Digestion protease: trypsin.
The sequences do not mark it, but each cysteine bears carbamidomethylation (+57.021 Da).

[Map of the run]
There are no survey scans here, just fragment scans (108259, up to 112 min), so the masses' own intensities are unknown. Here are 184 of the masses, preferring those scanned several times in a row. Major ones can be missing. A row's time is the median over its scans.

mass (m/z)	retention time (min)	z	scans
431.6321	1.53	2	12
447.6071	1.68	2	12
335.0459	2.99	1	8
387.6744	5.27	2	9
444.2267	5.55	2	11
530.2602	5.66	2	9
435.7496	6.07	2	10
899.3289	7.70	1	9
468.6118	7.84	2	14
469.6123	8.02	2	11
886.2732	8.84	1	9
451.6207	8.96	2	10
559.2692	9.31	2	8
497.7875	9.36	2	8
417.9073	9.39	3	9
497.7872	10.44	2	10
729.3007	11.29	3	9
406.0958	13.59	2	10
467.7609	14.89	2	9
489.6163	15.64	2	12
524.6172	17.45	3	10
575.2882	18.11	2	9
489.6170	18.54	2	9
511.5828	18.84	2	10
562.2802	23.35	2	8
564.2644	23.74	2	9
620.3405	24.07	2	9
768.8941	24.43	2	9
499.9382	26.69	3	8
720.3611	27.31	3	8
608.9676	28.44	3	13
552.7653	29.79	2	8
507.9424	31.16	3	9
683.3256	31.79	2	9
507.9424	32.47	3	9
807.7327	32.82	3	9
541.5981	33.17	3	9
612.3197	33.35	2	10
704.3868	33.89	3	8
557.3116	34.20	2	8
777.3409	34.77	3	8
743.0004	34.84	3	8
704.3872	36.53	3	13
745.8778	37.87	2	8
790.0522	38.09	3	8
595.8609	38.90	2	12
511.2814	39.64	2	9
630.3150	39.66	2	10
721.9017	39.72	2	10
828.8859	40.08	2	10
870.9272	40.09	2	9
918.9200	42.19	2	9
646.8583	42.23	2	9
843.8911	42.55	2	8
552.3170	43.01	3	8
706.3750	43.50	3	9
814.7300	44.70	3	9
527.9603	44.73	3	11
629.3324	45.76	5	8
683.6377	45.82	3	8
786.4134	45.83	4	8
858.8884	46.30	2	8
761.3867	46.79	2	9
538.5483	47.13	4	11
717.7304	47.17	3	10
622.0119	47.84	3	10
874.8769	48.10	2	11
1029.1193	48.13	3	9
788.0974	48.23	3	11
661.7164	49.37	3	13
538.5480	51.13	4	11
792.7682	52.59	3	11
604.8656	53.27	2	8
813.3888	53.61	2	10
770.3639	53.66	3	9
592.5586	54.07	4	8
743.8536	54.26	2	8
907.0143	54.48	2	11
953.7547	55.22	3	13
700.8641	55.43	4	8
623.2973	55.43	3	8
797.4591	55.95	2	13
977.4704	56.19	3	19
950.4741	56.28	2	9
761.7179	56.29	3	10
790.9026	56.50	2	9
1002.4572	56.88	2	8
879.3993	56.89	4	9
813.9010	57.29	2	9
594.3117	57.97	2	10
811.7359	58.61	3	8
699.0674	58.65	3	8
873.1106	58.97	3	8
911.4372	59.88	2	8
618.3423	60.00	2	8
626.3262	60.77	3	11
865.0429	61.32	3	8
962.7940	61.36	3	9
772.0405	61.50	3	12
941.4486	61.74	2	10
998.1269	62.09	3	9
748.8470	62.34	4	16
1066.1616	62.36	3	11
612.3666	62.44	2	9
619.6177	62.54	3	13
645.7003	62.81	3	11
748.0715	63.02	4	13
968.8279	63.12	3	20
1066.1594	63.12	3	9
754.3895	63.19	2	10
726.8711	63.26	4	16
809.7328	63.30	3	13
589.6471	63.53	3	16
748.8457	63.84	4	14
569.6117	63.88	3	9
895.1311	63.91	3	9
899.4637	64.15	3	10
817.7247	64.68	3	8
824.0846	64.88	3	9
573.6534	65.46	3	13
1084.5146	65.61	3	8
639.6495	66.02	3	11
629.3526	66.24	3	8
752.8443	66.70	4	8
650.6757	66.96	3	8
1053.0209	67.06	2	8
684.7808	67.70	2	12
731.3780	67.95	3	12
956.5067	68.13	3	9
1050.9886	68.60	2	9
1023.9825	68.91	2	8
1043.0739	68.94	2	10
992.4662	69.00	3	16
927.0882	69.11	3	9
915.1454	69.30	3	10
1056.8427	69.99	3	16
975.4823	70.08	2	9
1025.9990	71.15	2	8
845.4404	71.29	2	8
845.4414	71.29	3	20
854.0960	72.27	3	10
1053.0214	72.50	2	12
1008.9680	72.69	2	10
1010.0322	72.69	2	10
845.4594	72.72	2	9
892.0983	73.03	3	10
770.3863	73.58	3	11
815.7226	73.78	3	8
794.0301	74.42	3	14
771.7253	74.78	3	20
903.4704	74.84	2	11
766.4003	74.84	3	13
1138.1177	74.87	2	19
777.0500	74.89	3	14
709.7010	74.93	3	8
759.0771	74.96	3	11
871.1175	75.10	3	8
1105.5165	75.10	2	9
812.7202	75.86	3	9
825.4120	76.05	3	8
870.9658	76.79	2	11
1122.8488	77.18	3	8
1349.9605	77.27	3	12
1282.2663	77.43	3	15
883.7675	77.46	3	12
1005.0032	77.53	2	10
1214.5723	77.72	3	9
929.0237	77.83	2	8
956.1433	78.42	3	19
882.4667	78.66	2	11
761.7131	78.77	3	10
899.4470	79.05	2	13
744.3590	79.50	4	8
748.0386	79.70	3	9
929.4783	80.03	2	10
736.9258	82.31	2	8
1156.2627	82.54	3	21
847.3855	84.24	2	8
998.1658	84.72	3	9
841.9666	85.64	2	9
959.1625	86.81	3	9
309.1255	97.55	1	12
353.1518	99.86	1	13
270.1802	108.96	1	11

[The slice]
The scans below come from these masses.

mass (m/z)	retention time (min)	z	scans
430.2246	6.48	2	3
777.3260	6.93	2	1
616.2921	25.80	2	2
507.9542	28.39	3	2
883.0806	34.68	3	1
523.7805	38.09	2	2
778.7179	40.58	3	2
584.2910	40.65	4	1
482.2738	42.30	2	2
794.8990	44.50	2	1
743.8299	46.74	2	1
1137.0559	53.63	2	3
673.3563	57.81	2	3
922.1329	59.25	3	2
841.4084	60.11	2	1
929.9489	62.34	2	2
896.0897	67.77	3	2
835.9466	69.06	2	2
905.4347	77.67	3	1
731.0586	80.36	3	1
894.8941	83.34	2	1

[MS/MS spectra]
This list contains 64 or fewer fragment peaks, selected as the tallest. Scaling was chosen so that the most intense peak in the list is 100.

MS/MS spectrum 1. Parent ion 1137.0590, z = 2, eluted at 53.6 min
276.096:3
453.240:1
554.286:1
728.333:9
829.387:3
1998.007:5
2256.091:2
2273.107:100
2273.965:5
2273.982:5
What it could be:
#1 VPVENKDDLSLAYTPGVAQPC | about even
Fragment assignments: y2 +PC at 276.096, y7 at 728.333, y8 +T at 829.387, b19 at 1998.007, p at 2273.107

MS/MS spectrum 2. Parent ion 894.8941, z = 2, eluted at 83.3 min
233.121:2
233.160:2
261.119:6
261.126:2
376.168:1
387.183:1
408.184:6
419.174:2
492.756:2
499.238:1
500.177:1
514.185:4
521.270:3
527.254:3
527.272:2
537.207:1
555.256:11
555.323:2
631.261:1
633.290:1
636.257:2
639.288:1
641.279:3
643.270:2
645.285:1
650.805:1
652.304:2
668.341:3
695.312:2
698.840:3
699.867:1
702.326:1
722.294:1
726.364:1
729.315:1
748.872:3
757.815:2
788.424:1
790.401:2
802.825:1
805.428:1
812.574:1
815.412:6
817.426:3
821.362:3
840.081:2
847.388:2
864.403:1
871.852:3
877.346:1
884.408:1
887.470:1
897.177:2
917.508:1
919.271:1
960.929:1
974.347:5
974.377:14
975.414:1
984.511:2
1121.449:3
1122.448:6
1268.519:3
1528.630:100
What it could be:
#1 FLPYFFPDTFHEGGD | almost certain
Fragment assignments: y5 at 514.185, y9 at 974.377, y10 +F at 1121.449, y11 +F at 1268.519, y13 +PY at 1528.630, y14 2+ +L at 821.362, b4 at 521.270, b5 +F at 668.341, b6 +F at 815.412, internal PYFF at 555.256

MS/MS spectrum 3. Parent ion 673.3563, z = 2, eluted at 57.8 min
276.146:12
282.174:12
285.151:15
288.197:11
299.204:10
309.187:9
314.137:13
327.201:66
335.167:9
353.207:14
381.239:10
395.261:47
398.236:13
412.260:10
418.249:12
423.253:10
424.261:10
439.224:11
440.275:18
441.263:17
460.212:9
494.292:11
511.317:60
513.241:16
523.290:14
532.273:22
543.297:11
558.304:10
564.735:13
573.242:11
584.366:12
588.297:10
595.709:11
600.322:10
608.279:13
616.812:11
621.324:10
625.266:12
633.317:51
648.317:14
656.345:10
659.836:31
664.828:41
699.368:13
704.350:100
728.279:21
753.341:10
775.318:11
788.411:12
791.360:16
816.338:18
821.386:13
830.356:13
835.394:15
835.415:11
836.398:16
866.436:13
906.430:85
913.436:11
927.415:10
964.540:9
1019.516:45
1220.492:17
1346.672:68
What it could be:
#1 VNLLAMATDAAQK | almost certain
Fragment assignments: y5 at 532.273, y6 +T at 633.317, y7 +A at 704.350, y8 +M at 835.394, y9 +A at 906.430, y10 +L at 1019.516, b3 +VNL at 327.201, b5 +LA at 511.317, b3-H2O at 309.187, b5-NH3 at 494.292, a3 at 299.204, y8 M+1 at 836.398

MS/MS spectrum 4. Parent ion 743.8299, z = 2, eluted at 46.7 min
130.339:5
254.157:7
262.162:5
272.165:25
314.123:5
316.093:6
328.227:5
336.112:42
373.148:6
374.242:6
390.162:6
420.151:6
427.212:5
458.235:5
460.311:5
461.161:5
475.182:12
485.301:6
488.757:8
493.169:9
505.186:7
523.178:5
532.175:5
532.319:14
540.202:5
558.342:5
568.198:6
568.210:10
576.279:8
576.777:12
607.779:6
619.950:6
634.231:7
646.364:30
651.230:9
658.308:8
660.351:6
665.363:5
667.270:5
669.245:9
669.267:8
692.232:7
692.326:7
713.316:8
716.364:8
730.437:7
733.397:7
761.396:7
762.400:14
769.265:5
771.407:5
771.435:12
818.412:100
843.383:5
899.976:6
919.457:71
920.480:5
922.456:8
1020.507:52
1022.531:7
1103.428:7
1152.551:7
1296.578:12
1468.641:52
What it could be:
#1 GDYMTTGDNFIPR | almost certain
Fragment assignments: y4 at 532.319, y5 +N at 646.364, y6 +D at 761.396, y7 +G at 818.412, y8 +T at 919.457, y9 +T at 1020.507, y10 2+ +M at 576.279, b3 +GDY at 336.112, b5 +MT at 568.210, b6 +T at 669.245

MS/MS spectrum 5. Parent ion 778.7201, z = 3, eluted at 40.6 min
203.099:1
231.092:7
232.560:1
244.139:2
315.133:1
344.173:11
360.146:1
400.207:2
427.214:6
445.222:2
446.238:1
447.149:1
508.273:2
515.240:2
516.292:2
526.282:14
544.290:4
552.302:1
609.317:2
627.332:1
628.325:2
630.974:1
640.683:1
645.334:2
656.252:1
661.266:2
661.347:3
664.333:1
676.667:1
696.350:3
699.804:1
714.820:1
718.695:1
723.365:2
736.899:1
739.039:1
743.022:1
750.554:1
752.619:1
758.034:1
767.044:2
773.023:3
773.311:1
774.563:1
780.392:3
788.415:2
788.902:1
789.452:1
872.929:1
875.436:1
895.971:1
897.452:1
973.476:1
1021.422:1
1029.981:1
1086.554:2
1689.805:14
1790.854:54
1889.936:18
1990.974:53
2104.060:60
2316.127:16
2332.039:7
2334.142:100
What it could be:
#1 TEITVTDEDVEAELKKEQEK | highly likely
Fragment assignments: y5 at 661.347, y6 +K at 789.452, y8 2+ +EL at 516.292, y12 2+ at 723.365, y14 +DE at 1689.805, y15 +T at 1790.854, y16 +V at 1889.936, y17 +T at 1990.974, y18 +I at 2104.060, b2 +TE at 231.092, b3 +I at 344.173, b4 +T at 445.222, b5 +V at 544.290, b6 +T at 645.334, b18 2+ at 1029.981, y4-H2O at 515.240, b4-H2O at 427.214, b5-H2O at 526.282, b6-H2O at 627.332, a2 at 203.099, p at 2334.142

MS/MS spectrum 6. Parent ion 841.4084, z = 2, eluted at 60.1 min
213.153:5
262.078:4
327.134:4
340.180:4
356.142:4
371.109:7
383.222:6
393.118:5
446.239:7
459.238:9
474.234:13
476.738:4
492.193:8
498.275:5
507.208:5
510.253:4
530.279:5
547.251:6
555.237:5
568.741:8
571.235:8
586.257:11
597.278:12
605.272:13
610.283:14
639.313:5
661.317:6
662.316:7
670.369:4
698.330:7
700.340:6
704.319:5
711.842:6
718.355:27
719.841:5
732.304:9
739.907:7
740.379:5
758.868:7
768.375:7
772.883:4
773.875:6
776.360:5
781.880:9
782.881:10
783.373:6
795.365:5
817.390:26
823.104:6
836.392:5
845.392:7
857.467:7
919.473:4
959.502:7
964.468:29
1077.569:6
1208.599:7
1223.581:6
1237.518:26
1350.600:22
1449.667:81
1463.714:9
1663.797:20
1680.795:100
What it could be:
#1 IVTCMIFKDDPEIT | almost certain
Fragment assignments: y4 at 459.238, y7 +KDD at 817.390, y8 +F at 964.468, y10 +MI at 1208.599, b4 at 474.234, b5 +M at 605.272, b6 +I at 718.355, b10 at 1223.581, b12 +PE at 1449.667, b13 2+ +I at 781.880, y9-H2O 2+ at 530.279, y11-H2O at 1350.600, y13-NH3 2+ at 776.360, b6-H2O at 700.340, b13-H2O 2+ at 772.883, a4 at 446.239, internal VTCM at 492.193

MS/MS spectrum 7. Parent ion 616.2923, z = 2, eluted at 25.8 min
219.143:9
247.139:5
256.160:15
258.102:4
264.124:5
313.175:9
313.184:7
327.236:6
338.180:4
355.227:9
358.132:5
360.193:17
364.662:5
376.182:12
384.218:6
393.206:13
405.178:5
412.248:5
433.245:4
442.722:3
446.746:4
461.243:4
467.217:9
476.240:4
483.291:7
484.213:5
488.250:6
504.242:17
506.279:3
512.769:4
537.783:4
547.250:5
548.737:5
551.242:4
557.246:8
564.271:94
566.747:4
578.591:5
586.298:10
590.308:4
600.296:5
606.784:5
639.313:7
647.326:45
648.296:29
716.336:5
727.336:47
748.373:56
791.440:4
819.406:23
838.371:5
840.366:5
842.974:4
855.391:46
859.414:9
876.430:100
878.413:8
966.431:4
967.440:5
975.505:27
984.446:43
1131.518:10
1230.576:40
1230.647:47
What it could be: no reliable match

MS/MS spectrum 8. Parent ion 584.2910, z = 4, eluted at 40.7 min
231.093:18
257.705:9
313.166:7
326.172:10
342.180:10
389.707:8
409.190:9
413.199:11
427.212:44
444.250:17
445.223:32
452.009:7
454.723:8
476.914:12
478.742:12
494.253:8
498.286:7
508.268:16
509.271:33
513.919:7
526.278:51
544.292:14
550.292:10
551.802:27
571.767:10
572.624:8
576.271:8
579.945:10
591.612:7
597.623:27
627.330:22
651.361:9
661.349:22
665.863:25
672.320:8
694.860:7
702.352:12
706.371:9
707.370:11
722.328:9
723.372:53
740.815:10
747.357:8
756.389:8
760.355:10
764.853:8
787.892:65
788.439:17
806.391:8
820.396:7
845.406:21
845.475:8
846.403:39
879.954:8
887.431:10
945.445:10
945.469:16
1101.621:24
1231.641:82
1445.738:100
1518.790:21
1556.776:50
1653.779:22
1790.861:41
The same neutral mass as scan 5, at another charge and at about the same time. Shared peaks include scan 5's b2, b4, b5, y5, y12 2+ and y15.
What it could be:
#1 TEITVTDEDVEAELKKEQEK | almost certain
Fragment assignments: y5 at 661.349, y9 2+ at 551.802, y10 +E at 1231.641, y11 2+ +V at 665.863, y11 3+ at 444.250, y12 +D at 1445.738, y12 2+ at 723.372, y13 2+ +E at 787.892, y14 2+ +D at 845.406, y15 +T at 1790.861, y15 3+ at 597.623, y16 2+ +V at 945.469, b2 +TE at 231.093, b4 +IT at 445.223, b5 +V at 544.292, b7 +TD at 760.355, y13-H2O at 1556.776, y15-NH3 2+ at 887.431, b3-H2O at 326.172, b4-H2O at 427.212, b5-H2O at 526.278, b6-H2O at 627.330

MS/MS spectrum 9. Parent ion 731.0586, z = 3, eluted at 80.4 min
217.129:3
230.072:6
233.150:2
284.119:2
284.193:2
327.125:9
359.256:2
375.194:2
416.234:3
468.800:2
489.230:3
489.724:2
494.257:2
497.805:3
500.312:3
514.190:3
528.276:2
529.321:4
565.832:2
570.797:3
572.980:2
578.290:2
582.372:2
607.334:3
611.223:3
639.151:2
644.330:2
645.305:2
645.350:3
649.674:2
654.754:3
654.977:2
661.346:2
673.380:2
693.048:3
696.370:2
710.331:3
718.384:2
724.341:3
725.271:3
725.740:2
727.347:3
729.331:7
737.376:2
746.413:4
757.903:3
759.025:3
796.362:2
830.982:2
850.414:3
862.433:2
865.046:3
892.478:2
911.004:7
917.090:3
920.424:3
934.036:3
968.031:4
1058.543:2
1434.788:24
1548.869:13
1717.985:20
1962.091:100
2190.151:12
What it could be:
#1 NDPFGLIPVVLGHEGTGEIVK | more likely than not
Fragment assignments: y14 at 1434.788, y16 2+ +LI at 830.982, y17 +G at 1717.985, y19 +PF at 1962.091, y20 3+ +D at 693.048, b3 +NDP at 327.125, b5-NH3 at 514.190, internal GLI at 284.193

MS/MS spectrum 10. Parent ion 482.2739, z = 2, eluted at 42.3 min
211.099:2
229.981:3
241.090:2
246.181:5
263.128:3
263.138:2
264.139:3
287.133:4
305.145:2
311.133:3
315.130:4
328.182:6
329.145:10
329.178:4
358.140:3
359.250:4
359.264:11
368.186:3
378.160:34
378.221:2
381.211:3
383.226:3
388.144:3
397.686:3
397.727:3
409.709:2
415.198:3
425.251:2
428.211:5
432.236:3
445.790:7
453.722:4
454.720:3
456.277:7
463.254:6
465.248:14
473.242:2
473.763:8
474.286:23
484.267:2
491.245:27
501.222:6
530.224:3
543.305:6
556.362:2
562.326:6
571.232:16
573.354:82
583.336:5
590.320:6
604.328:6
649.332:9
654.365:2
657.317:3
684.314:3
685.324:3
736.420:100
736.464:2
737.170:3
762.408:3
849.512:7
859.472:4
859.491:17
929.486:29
What it could be:
#1 NLYVDLVK | almost certain
Fragment assignments: y2 +VK at 246.181, y3 +L at 359.264, y4 +D at 474.286, y5 +V at 573.354, y6 +Y at 736.420, y7 +L at 849.512, y7 2+ at 425.251, y4-H2O at 456.277, b4-NH3 at 473.242, p-NH3 2+ at 473.763, internal YV at 263.138, internal VDL at 328.182, internal LYVD at 491.245

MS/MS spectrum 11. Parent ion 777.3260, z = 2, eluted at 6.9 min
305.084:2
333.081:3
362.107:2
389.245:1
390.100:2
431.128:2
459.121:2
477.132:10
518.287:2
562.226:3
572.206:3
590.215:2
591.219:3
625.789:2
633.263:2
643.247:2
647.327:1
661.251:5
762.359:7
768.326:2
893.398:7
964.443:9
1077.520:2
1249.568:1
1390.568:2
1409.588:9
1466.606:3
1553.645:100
What it could be:
#1 SGCGDIAMDEENKK | almost certain
Fragment assignments: y3 +NKK at 389.245, y4 +E at 518.287, y5 +E at 647.327, y6 +D at 762.359, y7 +M at 893.398, y8 +A at 964.443, y9 +I at 1077.520, y11 +GD at 1249.568, y12 +C at 1409.588, y13 +G at 1466.606, b3 +SGC at 305.084, b4 +G at 362.107, b5 +D at 477.132, b6 +I at 590.215, b7 +A at 661.251, b5-H2O at 459.121, b6-H2O at 572.206, b7-H2O at 643.247, a6 at 562.226, p-H2O 2+ at 768.326, p at 1553.645, internal CGD at 333.081, internal GCGD at 390.100

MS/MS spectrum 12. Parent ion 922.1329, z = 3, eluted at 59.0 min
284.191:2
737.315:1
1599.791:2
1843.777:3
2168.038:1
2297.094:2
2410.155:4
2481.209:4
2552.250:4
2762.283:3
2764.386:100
What it could be:
#1 LVAALEACGCDKANEILAQKDFLSK | about even
Fragment assignments: y19 at 2168.038, y20 +E at 2297.094, y21 +L at 2410.155, y22 +A at 2481.209, y23 +A at 2552.250, b3 +LVA at 284.191, p at 2764.386

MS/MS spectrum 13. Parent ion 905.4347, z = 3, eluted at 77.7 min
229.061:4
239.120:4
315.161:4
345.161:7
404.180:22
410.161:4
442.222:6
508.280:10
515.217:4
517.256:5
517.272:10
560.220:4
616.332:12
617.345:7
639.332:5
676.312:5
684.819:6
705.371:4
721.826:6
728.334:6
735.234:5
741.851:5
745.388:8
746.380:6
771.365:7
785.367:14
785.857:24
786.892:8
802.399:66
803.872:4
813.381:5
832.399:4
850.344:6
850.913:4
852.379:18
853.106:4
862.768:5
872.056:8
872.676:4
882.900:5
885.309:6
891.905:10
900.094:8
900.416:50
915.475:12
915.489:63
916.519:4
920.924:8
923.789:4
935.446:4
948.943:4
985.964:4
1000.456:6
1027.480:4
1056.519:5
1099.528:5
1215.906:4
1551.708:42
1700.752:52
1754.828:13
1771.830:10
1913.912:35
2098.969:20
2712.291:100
What it could be:
#1 VNTIFDHDISPESNMVLGEVLNDR | highly likely
Fragment assignments: y4 at 517.272, y5 +V at 616.332, y6 +E at 745.388, y7 +G at 802.399, y8 +L at 915.489, y14 2+ at 786.892, b3 +VNT at 315.161, b12 2+ at 684.819, b13 2+ +S at 728.334, b14 2+ +N at 785.367, b15 +M at 1700.752, b16 2+ +V at 900.416, b19 +LGE at 2098.969, b20 2+ +V at 1099.528, y17-H2O 2+ at 935.446, b12-NH3 2+ at 676.312, b14-H2O at 1551.708, b16-NH3 2+ at 891.905, internal NMV at 345.161

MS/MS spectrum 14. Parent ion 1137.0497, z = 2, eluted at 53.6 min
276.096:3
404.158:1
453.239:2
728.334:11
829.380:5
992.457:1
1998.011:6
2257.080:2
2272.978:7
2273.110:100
What it could be:
#1 VPVENKDDLSLAYTPGVAQPC | highly likely
Fragment assignments: y2 +PC at 276.096, y3 +Q at 404.158, y7 at 728.334, y8 +T at 829.380, y9 +Y at 992.457, b19 at 1998.011, p at 2273.110

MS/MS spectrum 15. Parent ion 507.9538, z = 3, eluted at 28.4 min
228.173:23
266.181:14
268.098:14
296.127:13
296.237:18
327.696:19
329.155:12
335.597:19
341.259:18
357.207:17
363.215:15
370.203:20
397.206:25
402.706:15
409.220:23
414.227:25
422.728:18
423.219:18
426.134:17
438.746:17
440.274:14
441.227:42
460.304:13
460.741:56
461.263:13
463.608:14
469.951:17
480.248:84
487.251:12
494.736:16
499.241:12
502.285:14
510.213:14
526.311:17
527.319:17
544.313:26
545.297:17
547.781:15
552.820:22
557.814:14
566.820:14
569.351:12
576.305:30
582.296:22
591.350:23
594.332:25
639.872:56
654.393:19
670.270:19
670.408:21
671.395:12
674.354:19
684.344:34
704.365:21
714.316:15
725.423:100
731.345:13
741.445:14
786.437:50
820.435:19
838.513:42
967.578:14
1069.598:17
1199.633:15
What it could be:
#1 DKPLTEIAGHTIVK | highly likely
Fragment assignments: y4 at 460.304, y6 +GH at 654.393, y6 2+ at 327.696, y7 +A at 725.423, y7 2+ at 363.215, y8 +I at 838.513, y11 2+ +LTE at 591.350, y12 2+ +P at 639.872, b6 at 684.344, b11 2+ at 582.296, p-NH3 3+ at 502.285, internal PLTE at 441.227

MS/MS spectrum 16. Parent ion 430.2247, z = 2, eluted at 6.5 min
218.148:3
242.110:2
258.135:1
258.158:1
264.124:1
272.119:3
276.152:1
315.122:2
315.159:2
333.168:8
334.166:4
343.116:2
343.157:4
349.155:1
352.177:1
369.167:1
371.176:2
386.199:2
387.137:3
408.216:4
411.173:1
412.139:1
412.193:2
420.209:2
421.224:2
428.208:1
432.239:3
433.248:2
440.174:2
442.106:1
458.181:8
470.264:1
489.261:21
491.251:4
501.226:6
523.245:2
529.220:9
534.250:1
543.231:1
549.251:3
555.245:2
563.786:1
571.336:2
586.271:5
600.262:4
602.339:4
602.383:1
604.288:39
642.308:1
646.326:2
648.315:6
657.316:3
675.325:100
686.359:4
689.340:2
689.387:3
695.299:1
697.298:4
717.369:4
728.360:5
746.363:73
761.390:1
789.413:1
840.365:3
What it could be:
#1 LAADGVDAK | almost certain
Fragment assignments: y2 +AK at 218.148, y3 +D at 333.168, y4 +V at 432.239, y5 +G at 489.261, y6 +D at 604.288, y7 +A at 675.325, y8 +A at 746.363, b5 at 428.208, b7 +VD at 642.308, y3-H2O at 315.159, y6-H2O at 586.271, y7-H2O at 657.316, y8-H2O at 728.360, p-H2O 2+ at 421.224, internal ADGV at 343.157

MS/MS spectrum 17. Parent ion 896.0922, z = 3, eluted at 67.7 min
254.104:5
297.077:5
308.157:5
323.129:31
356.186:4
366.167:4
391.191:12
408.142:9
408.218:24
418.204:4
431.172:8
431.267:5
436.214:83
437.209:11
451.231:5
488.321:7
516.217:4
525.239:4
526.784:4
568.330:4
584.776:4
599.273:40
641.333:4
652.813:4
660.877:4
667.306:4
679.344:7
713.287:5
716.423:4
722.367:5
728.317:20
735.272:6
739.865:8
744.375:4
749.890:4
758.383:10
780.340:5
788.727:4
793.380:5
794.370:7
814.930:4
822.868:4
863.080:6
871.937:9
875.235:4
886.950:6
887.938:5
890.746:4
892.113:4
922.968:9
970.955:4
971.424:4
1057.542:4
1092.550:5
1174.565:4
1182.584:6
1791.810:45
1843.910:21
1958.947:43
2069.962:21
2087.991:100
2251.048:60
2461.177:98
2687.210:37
What it could be:
#1 [Gln->pyro-Glu]-QNPLYEDTDLAYLDTHYYGGVKK | highly likely
Fragment assignments: y5 at 488.321, y9 2+ at 526.784, y12 2+ +YLD at 722.367, y15 2+ +DLA at 871.937, y16 +T at 1843.910, y17 +D at 1958.947, y18 +E at 2087.991, y19 +Y at 2251.048, y20 2+ +L at 1182.584, y21 +P at 2461.177, b3 +[Gln->pyro-Glu]-QNP at 323.129, b4 +L at 436.214, b5 +Y at 599.273, b6 +E at 728.317, y17-H2O 2+ at 970.955, y18-H2O at 2069.962, b4-H2O at 418.204, internal YED at 408.142

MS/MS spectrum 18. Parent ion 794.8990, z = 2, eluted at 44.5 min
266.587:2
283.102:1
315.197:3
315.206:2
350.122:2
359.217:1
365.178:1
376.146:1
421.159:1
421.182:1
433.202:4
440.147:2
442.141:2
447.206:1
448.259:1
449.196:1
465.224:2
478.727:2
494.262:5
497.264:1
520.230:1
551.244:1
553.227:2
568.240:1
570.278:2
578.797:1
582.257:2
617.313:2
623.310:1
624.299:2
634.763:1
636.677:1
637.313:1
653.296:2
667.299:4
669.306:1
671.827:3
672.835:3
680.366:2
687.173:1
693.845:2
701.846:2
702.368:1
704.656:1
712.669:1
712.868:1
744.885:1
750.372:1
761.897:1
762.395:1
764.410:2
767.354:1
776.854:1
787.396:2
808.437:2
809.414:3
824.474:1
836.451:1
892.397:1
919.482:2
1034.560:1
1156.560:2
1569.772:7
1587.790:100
What it could be:
#1 FVADYALEHDIKPA | highly likely
Fragment assignments: y3 +KPA at 315.197, y6 +HDI at 680.366, y7 +E at 809.414, y9 2+ +AL at 497.264, y10 2+ +Y at 578.797, y12 2+ +AD at 671.827, b4 at 433.202, b6 +YA at 667.299, b12 2+ at 701.846, b13 2+ +P at 750.372, y10-NH3 2+ at 570.278

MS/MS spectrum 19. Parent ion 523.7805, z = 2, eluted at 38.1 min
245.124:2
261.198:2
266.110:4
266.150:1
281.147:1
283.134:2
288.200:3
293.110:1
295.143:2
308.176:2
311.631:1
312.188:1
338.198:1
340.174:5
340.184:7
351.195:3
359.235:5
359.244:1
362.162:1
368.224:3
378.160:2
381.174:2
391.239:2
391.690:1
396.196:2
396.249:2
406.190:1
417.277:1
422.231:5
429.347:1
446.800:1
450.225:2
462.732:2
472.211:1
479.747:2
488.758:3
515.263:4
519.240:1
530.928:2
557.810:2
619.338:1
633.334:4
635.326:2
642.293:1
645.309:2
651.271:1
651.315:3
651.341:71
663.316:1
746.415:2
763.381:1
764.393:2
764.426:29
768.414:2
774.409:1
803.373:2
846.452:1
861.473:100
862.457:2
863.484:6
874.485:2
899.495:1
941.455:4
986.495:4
What it could be:
#1 ANPLEYAIR | highly likely
Fragment assignments: y2 +IR at 288.200, y3 +A at 359.244, y5 +EY at 651.341, y6 +L at 764.426, y7 +P at 861.473, b3 +ANP at 283.134, y5-H2O at 633.334, y6-H2O at 746.415, y7-H2O 2+ at 422.231, y8-NH3 2+ at 479.747, b3-NH3 at 266.110, p-NH3 2+ at 515.263, internal EY at 293.110, internal PLE at 340.184

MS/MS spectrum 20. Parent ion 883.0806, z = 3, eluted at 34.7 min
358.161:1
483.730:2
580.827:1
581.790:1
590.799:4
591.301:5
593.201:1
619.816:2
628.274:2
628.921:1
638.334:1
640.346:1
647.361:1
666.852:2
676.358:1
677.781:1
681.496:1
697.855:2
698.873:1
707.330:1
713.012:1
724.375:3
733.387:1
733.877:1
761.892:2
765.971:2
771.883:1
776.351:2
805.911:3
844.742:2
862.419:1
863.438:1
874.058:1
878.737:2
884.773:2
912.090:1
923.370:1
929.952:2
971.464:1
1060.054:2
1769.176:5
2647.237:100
What it could be:
#1 DLGTGKEQHITITAGSNMSDSEIDK | highly likely
Fragment assignments: y5 at 591.301, y13 2+ at 677.781, y24 3+ at 844.742, b9 2+ at 483.730, b11 2+ +IT at 590.799, b13 2+ +IT at 697.855, b14 2+ +A at 733.387, b15 2+ +G at 761.892, b17 2+ +SN at 862.419, b19 2+ +MS at 971.464, y15-NH3 2+ at 776.351, b11-H2O 2+ at 581.790, b12-H2O 2+ at 638.334, b14-H2O 2+ at 724.375, p at 2647.237

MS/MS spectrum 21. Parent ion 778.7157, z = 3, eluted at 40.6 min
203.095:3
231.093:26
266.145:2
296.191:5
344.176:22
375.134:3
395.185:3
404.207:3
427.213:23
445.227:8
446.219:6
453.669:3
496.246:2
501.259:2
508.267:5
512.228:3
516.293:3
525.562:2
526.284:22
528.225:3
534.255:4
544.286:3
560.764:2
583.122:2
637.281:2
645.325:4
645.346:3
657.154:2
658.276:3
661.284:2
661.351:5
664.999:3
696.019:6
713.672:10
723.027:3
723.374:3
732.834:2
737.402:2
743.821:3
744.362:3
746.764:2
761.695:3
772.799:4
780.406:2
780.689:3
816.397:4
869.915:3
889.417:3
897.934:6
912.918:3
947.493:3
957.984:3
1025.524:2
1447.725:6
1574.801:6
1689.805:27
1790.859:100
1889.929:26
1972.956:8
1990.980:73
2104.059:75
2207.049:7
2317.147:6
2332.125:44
Same neutral mass as scan 8, in a different charge state and at about the same time. Shared peaks include that scan's b4, y5, y12 2+ and y15.
What it could be:
#1 TEITVTDEDVEAELKKEQEK | almost certain
Fragment assignments: y3 +QEK at 404.207, y5 +KE at 661.351, y8 2+ +ELK at 516.293, y12 2+ at 723.374, y13 +E at 1574.801, y14 +D at 1689.805, y15 +T at 1790.859, y16 +V at 1889.929, y17 +T at 1990.980, y18 +I at 2104.059, b3 +TEI at 344.176, b4 +T at 445.227, b6 +VT at 645.346, b8 +DE at 889.417, y17-H2O at 1972.956, b4-H2O at 427.213, b5-H2O at 526.284

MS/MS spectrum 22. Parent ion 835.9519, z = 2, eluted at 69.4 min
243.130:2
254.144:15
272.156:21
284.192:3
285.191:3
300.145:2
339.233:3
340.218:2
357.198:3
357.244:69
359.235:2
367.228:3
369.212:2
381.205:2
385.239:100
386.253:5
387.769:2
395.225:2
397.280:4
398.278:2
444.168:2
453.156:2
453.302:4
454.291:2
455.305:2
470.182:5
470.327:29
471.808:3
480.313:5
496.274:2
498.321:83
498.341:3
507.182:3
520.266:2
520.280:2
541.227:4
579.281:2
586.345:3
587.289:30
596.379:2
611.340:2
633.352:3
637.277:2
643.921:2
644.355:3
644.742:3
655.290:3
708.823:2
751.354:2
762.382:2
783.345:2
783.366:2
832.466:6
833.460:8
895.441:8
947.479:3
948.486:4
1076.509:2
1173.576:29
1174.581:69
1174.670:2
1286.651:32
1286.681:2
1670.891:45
What it could be:
#1 LTGIIPEDQAIELMK | almost certain
Fragment assignments: y4 at 520.280, y5 +I at 633.352, y7 +QA at 832.466, y8 +D at 947.479, y9 +E at 1076.509, y10 +P at 1173.576, y10 2+ at 587.289, y11 +I at 1286.651, b3 +LTG at 272.156, b4 +I at 385.239, b5 +I at 498.321, b3-H2O at 254.144, b4-H2O at 367.228, b5-H2O at 480.313, a4 at 357.244, a5 at 470.327, p at 1670.891, internal IE at 243.130, internal GII at 284.192, internal EDQA at 444.168, internal PEDQ at 470.182

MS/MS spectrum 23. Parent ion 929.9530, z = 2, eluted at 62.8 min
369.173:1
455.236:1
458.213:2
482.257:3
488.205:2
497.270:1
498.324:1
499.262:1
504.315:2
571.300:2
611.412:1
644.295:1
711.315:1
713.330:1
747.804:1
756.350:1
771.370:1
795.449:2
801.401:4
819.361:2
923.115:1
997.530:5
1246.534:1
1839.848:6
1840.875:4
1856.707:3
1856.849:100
What it could be:
#1 ADVTIACMPVPIEEASR | about even
Fragment assignments: y7 at 801.401, y9 +PV at 997.530, y9 2+ at 499.262, b6 at 571.300, b4-H2O at 369.173, b5-H2O at 482.257, b7-H2O at 713.330

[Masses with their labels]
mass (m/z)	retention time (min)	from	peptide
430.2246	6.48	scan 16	LAADGVDAK
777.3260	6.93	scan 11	SGCGDIAMDEENKK
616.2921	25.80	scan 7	not assigned
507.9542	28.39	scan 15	DKPLTEIAGHTIVK
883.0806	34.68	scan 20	DLGTGKEQHITITAGSNMSDSEIDK
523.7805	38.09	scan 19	ANPLEYAIR
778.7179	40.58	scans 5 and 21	TEITVTDEDVEAELKKEQEK
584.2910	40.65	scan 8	TEITVTDEDVEAELKKEQEK
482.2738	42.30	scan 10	NLYVDLVK
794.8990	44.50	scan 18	FVADYALEHDIKPA
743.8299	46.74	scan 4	GDYMTTGDNFIPR
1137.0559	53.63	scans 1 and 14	VPVENKDDLSLAYTPGVAQPC
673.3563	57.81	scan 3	VNLLAMATDAAQK
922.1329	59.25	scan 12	LVAALEACGCDKANEILAQKDFLSK (uncertain)
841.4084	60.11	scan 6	IVTCMIFKDDPEIT
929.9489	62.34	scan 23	ADVTIACMPVPIEEASR (uncertain)
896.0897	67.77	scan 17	[Gln->pyro-Glu]-QNPLYEDTDLAYLDTHYYGGVKK
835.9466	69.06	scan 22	LTGIIPEDQAIELMK
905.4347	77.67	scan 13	VNTIFDHDISPESNMVLGEVLNDR
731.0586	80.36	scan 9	NDPFGLIPVVLGHEGTGEIVK (uncertain)
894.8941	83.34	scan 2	FLPYFFPDTFHEGGD